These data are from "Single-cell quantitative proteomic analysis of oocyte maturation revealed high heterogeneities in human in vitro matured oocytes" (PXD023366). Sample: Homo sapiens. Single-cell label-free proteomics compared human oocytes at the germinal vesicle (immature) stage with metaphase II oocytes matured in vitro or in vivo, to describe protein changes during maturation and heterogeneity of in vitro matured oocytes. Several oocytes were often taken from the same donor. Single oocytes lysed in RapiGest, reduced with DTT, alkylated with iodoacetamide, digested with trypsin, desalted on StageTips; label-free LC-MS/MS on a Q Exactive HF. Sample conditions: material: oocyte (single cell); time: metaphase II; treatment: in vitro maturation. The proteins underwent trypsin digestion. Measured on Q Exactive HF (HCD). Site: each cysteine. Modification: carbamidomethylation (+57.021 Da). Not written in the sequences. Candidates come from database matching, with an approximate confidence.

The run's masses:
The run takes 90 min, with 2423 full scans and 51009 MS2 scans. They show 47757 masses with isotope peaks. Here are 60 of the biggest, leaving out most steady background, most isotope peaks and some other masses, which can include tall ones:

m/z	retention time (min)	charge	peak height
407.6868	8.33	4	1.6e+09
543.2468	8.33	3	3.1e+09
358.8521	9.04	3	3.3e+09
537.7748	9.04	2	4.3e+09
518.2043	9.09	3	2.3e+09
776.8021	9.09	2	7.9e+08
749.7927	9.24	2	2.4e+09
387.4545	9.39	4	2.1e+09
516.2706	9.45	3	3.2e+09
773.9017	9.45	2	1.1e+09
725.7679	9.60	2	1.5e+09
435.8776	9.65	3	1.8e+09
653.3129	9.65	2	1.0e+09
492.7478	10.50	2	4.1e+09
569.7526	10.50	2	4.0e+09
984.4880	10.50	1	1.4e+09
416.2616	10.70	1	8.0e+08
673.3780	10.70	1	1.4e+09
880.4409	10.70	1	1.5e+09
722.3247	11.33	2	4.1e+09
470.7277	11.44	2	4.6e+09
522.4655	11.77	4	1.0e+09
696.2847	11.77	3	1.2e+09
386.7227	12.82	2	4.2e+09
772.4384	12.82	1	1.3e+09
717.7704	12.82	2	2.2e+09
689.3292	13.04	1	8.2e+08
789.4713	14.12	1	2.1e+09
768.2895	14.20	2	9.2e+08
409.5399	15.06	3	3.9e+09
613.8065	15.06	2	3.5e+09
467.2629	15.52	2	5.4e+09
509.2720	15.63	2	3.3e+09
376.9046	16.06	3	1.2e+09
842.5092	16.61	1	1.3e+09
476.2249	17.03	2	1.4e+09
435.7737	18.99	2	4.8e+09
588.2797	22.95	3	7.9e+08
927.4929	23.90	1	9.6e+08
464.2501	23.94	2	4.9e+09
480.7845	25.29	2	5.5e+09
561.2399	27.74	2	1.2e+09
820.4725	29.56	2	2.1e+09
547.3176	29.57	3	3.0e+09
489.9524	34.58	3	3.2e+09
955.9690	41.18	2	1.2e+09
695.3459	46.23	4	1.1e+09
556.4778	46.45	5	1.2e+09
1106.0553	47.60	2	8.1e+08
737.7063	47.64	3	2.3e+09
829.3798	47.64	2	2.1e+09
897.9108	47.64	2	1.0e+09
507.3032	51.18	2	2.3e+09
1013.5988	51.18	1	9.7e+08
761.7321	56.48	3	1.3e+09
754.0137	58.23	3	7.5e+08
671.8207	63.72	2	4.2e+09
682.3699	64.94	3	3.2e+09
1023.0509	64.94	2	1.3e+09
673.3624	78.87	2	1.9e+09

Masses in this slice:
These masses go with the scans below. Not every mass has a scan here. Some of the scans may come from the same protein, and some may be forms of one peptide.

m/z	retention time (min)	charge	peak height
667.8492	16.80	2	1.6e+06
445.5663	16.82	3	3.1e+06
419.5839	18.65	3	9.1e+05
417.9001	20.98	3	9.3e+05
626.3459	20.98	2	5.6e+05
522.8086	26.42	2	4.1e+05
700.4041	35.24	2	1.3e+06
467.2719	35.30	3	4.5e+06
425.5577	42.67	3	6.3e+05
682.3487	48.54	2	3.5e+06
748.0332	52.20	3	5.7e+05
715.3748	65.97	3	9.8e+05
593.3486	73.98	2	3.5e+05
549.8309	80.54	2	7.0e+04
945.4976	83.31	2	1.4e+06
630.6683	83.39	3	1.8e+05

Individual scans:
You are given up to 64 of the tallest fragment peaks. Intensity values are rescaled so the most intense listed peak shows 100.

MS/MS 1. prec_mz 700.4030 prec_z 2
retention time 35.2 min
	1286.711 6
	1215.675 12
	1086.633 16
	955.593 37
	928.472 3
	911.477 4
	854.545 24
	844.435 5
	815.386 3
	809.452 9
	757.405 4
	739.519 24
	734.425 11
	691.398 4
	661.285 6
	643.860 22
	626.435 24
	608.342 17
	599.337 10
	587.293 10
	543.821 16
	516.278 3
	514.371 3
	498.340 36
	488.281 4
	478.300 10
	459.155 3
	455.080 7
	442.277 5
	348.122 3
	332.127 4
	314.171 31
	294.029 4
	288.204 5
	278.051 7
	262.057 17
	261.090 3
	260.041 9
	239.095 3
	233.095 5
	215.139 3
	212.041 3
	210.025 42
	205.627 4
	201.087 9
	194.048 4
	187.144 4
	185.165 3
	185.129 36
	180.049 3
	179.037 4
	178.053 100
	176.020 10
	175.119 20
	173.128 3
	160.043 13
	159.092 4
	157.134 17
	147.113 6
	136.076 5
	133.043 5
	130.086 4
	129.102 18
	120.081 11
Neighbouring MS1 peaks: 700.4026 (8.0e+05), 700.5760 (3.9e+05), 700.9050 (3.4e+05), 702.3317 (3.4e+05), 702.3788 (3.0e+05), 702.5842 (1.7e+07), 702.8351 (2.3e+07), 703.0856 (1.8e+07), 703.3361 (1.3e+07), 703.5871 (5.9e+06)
Ranking: {"IAEMTDIKPILR": "99%"}
Assigned peaks: [(175.12, "y1+"), (288.20, "y2+"), (498.34, "y4+"), (626.44, "y5+"), (739.52, "y6+"), (854.55, "y7+"), (955.59, "y8+"), (478.30, "y8++"), (1086.63, "y9+"), (543.82, "y9++"), (1215.68, "y10+"), (608.34, "y10++"), (1286.71, "y11+"), (643.86, "y11++"), (185.13, "b2+"), (314.17, "b3+"), (661.29, "b6+"), (599.34, "y10-H2O++"), (157.13, "a2+"), (691.40, "precursor-H2O++"), (201.09, "AE internal"), (233.10, "MT internal"), (261.09, "EM internal"), (332.13, "AEM internal"), (348.12, "MTD internal")]

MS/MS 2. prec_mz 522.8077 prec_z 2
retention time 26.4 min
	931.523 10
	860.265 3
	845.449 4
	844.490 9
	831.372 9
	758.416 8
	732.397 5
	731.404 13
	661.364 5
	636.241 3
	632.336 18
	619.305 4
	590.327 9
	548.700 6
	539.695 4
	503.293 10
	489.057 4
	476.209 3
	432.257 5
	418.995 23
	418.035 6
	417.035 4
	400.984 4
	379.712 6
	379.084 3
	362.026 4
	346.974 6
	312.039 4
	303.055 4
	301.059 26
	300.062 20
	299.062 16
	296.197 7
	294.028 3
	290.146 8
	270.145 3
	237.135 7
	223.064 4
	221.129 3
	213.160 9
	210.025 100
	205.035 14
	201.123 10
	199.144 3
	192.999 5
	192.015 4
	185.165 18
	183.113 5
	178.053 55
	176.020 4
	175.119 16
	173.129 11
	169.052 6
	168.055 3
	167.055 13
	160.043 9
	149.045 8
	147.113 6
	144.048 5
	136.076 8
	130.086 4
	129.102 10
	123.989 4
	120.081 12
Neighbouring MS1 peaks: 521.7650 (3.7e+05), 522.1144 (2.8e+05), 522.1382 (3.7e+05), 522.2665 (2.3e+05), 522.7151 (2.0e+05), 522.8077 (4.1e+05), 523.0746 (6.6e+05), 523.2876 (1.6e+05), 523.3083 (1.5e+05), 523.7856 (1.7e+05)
Ranking: {"ISLVEAGVTR": "99%"}
Assigned peaks: [(175.12, "y1+"), (432.26, "y4+"), (503.29, "y5+"), (632.34, "y6+"), (731.40, "y7+"), (844.49, "y8+"), (931.52, "y9+"), (201.12, "b2+"), (183.11, "b2-H2O+"), (296.20, "b3-H2O+"), (173.13, "a2+")]
Another precursor seems to contribute: LSSPATLNSR (2+), giving y5+ 590.33, y6+ 661.36, y7+ 758.42, y8+ 845.45

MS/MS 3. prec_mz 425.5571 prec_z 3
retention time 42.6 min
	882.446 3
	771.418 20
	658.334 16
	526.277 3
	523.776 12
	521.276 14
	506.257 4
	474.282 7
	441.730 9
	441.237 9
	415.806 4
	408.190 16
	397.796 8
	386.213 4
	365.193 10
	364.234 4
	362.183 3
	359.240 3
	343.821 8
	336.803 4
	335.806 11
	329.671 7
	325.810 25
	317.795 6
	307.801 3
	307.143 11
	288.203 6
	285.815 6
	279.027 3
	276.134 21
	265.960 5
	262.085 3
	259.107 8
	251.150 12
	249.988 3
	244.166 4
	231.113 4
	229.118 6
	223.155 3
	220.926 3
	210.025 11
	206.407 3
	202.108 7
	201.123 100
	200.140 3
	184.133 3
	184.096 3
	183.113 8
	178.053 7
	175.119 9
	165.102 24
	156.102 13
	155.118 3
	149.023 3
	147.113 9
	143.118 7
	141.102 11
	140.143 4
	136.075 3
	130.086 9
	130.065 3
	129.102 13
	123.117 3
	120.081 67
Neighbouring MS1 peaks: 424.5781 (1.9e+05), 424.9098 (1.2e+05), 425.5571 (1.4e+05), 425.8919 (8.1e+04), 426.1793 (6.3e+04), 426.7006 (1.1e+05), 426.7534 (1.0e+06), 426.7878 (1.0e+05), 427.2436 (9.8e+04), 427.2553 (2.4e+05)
Ranking: {"DIFQLHLTCK": "99%"}
Assigned peaks: [(147.11, "y1+"), (307.14, "y2+"), (408.19, "y3+"), (521.28, "y4+"), (658.33, "y5+"), (329.67, "y5++"), (771.42, "y6+"), (386.21, "y6++"), (523.78, "y8++"), (229.12, "b2+"), (129.10, "y1-H2O+"), (130.09, "y1-NH3+"), (882.45, "y7-NH3+"), (441.24, "y7-H2O++"), (441.73, "y7-NH3++"), (201.12, "a2+"), (223.16, "LH-CO internal"), (251.15, "LH internal"), (262.09, "TC internal"), (276.13, "FQ internal"), (364.23, "LHL internal"), (526.28, "FQLH internal"), (120.08, "imm. F")]

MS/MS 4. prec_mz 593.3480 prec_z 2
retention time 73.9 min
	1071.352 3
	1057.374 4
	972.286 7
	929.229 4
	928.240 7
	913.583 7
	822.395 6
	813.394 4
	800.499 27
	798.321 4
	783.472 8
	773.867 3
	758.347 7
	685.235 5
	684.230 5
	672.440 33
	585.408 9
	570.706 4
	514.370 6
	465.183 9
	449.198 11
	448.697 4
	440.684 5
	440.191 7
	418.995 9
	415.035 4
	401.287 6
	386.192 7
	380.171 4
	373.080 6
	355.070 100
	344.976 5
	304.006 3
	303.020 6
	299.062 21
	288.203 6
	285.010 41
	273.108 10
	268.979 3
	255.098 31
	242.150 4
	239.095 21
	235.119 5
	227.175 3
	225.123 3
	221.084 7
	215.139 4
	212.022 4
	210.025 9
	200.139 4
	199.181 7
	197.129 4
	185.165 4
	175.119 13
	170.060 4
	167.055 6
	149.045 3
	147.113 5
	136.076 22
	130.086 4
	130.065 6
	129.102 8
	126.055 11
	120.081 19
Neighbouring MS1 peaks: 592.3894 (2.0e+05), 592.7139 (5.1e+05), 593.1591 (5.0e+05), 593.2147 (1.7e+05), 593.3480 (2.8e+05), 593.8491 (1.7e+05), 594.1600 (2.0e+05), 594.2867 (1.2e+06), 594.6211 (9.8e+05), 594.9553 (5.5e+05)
Ranking: {"(ac)-TELQSALLLR": "99%"}
Assigned peaks: [(175.12, "y1+"), (288.20, "y2+"), (401.29, "y3+"), (514.37, "y4+"), (585.41, "y5+"), (672.44, "y6+"), (800.50, "y7+"), (913.58, "y8+"), (273.11, "b2+"), (386.19, "b3+"), (783.47, "y7-NH3+"), (255.10, "b2-H2O+")]

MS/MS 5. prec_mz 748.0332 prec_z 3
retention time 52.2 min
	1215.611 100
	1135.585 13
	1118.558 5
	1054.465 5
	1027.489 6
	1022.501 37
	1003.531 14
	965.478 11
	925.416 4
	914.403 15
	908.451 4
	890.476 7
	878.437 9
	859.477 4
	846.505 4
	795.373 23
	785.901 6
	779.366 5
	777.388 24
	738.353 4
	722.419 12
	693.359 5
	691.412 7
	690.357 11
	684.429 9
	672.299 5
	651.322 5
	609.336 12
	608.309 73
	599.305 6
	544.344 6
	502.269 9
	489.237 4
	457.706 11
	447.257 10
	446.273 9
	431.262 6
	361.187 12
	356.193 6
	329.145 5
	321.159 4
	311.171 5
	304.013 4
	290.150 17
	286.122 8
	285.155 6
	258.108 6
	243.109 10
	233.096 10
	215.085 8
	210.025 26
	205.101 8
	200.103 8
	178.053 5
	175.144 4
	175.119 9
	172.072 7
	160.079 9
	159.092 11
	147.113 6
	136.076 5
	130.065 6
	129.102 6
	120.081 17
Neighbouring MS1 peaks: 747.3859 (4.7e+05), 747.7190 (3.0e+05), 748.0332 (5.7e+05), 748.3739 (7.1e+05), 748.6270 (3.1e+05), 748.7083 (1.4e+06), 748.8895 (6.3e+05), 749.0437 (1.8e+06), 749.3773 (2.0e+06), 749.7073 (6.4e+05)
Ranking: {"M(ox)T(-h2o)AQELANGIPDSGHLYASIR": "50%", "M(ox)TAQE(-h2o)LANGIPDSGHLYASIR": "35%", "something unlisted": "15%"}
The doubt is over which residue is modified.
Assigned peaks for the leading candidate: [(175.12, "y1+"), (446.27, "y4+"), (609.34, "y5+"), (722.42, "y6+"), (859.48, "y7+"), (1003.53, "y9+"), (502.27, "y9++"), (1118.56, "y10+"), (1215.61, "y11+"), (608.31, "y11++"), (693.36, "y13++"), (785.90, "y15++"), (672.30, "b6+"), (914.40, "b9+"), (1027.49, "b10+"), (599.31, "y11-H2O++"), (777.39, "y15-NH3++"), (172.07, "NG internal"), (200.10, "AQ internal"), (243.11, "ANG internal"), (258.11, "QE internal"), (285.16, "NGI internal"), (329.15, "AQE internal"), (356.19, "LANG internal"), (136.08, "imm. Y")]

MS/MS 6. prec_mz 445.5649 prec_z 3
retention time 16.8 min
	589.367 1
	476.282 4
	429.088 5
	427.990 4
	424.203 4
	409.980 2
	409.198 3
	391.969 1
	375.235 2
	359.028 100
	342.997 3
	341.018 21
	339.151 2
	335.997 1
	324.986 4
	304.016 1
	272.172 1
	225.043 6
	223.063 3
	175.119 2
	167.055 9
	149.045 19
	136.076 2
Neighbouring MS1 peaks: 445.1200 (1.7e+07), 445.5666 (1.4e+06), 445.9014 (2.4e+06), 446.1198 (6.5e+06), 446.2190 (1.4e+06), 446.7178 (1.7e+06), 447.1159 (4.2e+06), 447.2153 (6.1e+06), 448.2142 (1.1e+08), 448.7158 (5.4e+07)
Ranking: {"YLHCATITSLR": "90%"}
Assigned peaks: [(175.12, "y1+"), (375.24, "y3+"), (476.28, "y4+"), (589.37, "y5+"), (136.08, "imm. Y")]

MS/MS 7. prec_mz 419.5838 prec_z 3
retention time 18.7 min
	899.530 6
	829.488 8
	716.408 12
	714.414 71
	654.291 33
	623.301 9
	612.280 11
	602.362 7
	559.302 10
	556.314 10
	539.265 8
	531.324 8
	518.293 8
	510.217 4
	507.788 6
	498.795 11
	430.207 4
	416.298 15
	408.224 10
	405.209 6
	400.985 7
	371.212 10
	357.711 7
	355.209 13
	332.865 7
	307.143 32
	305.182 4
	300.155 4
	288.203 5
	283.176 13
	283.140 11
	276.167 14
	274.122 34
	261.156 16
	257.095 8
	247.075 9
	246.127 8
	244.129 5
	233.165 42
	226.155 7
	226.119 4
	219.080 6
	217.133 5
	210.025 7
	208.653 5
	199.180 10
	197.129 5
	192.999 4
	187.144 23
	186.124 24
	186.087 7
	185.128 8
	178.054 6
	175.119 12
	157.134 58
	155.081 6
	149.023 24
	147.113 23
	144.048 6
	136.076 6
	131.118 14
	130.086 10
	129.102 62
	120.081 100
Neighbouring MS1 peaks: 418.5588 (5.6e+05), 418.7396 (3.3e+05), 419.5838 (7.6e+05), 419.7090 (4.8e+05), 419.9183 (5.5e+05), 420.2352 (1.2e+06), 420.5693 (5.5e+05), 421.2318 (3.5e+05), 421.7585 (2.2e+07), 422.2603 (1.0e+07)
Ranking: {"FIPGKPVLETR": "99%"}
Assigned peaks: [(175.12, "y1+"), (276.17, "y2+"), (405.21, "y3+"), (518.29, "y4+"), (714.41, "y6+"), (357.71, "y6++"), (899.53, "y8+"), (498.80, "y9++"), (332.87, "y9+++"), (261.16, "b2+"), (233.17, "a2+"), (283.18, "PGK internal"), (120.08, "imm. F")]
Another precursor seems to contribute: FPGQLNADLRK (3+), giving y1+ 147.11, y3+ 416.30, b4+ 430.21, y4+ 531.32, y5+ 602.36, y6+ 716.41, y7+ 829.49

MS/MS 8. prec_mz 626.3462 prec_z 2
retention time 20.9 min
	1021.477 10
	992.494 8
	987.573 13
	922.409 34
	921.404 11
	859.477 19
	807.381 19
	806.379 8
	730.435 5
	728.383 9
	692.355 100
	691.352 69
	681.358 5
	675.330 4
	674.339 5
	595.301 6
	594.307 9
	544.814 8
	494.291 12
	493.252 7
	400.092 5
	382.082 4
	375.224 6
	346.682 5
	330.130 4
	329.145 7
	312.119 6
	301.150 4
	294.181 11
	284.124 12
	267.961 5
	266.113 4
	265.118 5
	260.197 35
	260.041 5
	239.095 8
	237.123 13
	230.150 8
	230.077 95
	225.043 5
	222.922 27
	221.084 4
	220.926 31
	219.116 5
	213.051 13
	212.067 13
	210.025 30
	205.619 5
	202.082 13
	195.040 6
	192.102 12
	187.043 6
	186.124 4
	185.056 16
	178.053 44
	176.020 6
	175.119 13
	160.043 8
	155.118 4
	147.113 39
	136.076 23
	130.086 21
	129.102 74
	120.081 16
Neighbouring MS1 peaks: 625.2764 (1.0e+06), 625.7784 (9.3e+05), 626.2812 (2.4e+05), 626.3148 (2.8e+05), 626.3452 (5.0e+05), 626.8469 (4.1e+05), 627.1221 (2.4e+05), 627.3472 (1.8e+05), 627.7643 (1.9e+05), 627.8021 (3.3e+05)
Ranking: {"YTKEELLDIK": "99%"}
Assigned peaks: [(147.11, "y1+"), (260.20, "y2+"), (375.22, "y3+"), (730.44, "y6+"), (859.48, "y7+"), (987.57, "y8+"), (494.29, "y8++"), (544.81, "y9++"), (265.12, "b2+"), (992.49, "b8+"), (129.10, "y1-H2O+"), (130.09, "y1-NH3+"), (237.12, "a2+"), (136.08, "imm. Y")]
Another precursor seems to contribute: DNVDDPTGNFR (2+), giving y1+ 175.12, b2+ 230.08, b3+ 329.15, y4+ 493.25, y6+ 691.35, y7+ 806.38, y8+ 921.40

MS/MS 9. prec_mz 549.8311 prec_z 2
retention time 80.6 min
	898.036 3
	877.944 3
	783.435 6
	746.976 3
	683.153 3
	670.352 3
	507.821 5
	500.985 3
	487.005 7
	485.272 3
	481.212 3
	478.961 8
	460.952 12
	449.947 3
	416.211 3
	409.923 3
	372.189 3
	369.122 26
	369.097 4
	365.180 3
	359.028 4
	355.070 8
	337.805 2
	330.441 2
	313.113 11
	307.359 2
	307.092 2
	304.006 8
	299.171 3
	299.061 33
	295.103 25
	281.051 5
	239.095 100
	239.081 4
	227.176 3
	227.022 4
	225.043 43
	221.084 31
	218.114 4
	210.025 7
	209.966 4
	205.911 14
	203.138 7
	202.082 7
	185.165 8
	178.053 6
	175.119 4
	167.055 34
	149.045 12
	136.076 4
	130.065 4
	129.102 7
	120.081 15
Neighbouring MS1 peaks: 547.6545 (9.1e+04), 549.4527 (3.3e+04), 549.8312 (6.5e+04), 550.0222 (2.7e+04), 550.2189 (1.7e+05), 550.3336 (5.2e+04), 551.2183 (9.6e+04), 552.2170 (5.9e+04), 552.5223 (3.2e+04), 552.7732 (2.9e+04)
Ranking: {"NSGLIGQLLIA": "90%"}
Assigned peaks: [(203.14, "y2+"), (202.08, "b2+"), (372.19, "b4+"), (485.27, "b5+"), (670.35, "b7+"), (783.44, "b8+")]

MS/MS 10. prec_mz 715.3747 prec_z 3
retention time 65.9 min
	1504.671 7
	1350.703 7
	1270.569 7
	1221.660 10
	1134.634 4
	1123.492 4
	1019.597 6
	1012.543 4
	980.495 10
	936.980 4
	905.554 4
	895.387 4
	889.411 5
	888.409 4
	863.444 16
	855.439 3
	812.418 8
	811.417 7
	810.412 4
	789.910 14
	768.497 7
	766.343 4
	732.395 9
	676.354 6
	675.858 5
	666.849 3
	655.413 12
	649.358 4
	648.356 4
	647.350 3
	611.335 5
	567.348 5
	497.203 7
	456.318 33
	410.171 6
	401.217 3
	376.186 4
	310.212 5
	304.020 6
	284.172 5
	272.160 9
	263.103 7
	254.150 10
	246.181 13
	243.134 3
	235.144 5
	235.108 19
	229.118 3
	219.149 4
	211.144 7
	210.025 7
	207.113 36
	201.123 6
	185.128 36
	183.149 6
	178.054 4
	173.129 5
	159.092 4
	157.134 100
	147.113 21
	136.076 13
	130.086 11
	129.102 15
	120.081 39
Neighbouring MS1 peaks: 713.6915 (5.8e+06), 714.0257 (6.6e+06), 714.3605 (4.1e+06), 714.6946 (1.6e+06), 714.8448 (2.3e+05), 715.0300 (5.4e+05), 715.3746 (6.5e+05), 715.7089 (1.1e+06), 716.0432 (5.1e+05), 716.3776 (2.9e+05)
Ranking: {"AISFFDLESDNHLAQPLVK": "99%"}
Assigned peaks: [(147.11, "y1+"), (246.18, "y2+"), (456.32, "y4+"), (655.41, "y6+"), (768.50, "y7+"), (905.55, "y8+"), (1019.60, "y9+"), (1134.63, "y10+"), (1221.66, "y11+"), (611.34, "y11++"), (1350.70, "y12+"), (675.86, "y12++"), (732.40, "y13++"), (789.91, "y14++"), (863.44, "y15++"), (936.98, "y16++"), (980.50, "y17++"), (185.13, "b2+"), (272.16, "b3+"), (129.10, "y1-H2O+"), (130.09, "y1-NH3+"), (567.35, "y5-NH3+"), (666.85, "y12-H2O++"), (254.15, "b3-H2O+"), (401.22, "b4-H2O+"), (157.13, "a2+"), (173.13, "IS-CO internal"), (183.15, "PL-CO internal"), (201.12, "IS internal"), (207.11, "SF-CO internal"), (211.14, "PL internal"), (229.12, "DL internal"), (235.11, "SF internal"), (243.13, "LE internal"), (263.10, "FD internal"), (310.21, "PLV internal"), (376.19, "FDL internal"), (410.17, "FFD internal"), (497.20, "SFFD internal"), (120.08, "imm. F"), (676.35, "y12++ isotope")]

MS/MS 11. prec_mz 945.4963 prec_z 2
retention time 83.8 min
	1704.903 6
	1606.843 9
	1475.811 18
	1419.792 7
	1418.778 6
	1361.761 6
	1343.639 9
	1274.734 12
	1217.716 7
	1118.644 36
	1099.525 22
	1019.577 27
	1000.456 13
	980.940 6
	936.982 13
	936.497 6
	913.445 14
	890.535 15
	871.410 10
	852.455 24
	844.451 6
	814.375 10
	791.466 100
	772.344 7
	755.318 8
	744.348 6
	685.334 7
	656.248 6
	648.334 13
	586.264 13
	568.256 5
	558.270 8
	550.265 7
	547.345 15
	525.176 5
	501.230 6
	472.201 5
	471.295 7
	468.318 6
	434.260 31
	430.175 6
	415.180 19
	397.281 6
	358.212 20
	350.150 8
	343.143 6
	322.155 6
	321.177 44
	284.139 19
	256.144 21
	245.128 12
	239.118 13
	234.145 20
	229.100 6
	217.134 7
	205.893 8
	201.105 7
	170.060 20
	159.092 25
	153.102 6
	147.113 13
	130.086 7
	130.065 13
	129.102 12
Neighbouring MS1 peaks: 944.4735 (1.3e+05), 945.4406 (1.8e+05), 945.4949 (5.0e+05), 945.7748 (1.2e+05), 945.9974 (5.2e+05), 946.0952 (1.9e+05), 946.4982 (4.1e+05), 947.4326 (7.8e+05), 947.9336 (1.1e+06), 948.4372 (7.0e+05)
Ranking: {"WPMGGSGVVEVPFLLSSK": "99%"}
Assigned peaks: [(147.11, "y1+"), (234.15, "y2+"), (321.18, "y3+"), (434.26, "y4+"), (547.35, "y5+"), (791.47, "y7+"), (890.54, "y8+"), (1019.58, "y9+"), (1118.64, "y10+"), (1217.72, "y11+"), (1274.73, "y12+"), (1361.76, "y13+"), (1418.78, "y14+"), (1475.81, "y15+"), (1606.84, "y16+"), (852.46, "y17++"), (284.14, "b2+"), (415.18, "b3+"), (472.20, "b4+"), (772.34, "b8+"), (871.41, "b9+"), (1000.46, "b10+"), (1099.53, "b11+"), (1343.64, "b13+"), (129.10, "y1-H2O+"), (130.09, "y1-NH3+"), (256.14, "a2+"), (744.35, "a8+"), (936.50, "precursor-H2O++"), (936.98, "precursor-NH3++"), (201.11, "PM-CO internal"), (217.13, "PF-CO internal"), (229.10, "PM internal"), (245.13, "PF internal"), (343.14, "PMGG internal"), (358.21, "PFL internal"), (430.18, "PMGGS internal"), (471.30, "PFLL internal"), (159.09, "imm. W"), (1419.79, "y14+ isotope")]

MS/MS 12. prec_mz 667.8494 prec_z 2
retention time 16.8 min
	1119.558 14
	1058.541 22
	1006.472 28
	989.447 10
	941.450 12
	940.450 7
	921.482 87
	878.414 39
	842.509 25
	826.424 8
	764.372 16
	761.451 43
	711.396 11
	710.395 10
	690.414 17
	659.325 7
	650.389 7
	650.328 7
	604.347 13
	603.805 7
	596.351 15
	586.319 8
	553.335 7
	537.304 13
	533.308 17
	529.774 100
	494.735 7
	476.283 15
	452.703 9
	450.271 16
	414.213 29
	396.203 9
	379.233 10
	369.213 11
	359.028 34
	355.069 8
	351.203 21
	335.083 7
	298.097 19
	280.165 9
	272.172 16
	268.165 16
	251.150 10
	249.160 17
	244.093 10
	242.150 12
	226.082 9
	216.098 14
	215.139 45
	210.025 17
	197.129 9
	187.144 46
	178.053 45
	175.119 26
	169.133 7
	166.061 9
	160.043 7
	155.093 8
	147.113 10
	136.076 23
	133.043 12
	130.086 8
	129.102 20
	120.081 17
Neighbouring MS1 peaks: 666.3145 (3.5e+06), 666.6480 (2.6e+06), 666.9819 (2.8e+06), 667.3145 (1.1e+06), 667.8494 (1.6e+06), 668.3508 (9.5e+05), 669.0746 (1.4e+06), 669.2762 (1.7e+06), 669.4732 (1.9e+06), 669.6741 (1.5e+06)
Ranking: {"YLHCATITSLR": "99%"}
Assigned peaks: [(175.12, "y1+"), (476.28, "y4+"), (690.41, "y6+"), (761.45, "y7+"), (921.48, "y8+"), (1058.54, "y9+"), (529.77, "y9++"), (586.32, "y10++"), (414.21, "b3+"), (396.20, "b3-H2O+"), (249.16, "a2+"), (133.04, "imm. C(cam)"), (136.08, "imm. Y")]

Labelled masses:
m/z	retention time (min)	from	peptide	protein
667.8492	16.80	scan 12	YLHCATITSLR	CCNI2
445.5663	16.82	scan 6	YLHCATITSLR	CCNI2
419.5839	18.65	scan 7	FIPGKPVLETR	NFU1
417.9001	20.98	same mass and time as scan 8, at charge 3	YTKEELLDIK	EIF4ENIF1
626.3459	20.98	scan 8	YTKEELLDIK	EIF4ENIF1
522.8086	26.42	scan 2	ISLVEAGVTR	CRPPA
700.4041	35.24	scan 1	IAEMTDIKPILR	PITRM1
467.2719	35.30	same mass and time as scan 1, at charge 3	IAEMTDIKPILR	PITRM1
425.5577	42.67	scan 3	DIFQLHLTCK	MTMR3
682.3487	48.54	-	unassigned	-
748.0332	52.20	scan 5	M(ox)T(-h2o)AQELANGIPDSGHLYASIR (site uncertain)	PITRM1
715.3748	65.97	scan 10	AISFFDLESDNHLAQPLVK	DDX4
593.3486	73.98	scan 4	(ac)-TELQSALLLR	UBE2G1
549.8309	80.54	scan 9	NSGLIGQLLIA	CRPPA
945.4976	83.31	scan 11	WPMGGSGVVEVPFLLSSK	ASTL
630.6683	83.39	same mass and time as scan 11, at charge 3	WPMGGSGVVEVPFLLSSK	ASTL

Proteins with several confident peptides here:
- Scans 1 and 5: 2 peptides of Presequence protease, mitochondrial (PITRM1, Q5JRX3). These scans cover residues 705-725 and 752-763 of its 1037 residues.
- Scans 2 and 9: 2 peptides of D-ribitol-5-phosphate cytidylyltransferase (CRPPA, A4D126). These scans cover residues 117-126 and 441-451 of its 451 residues.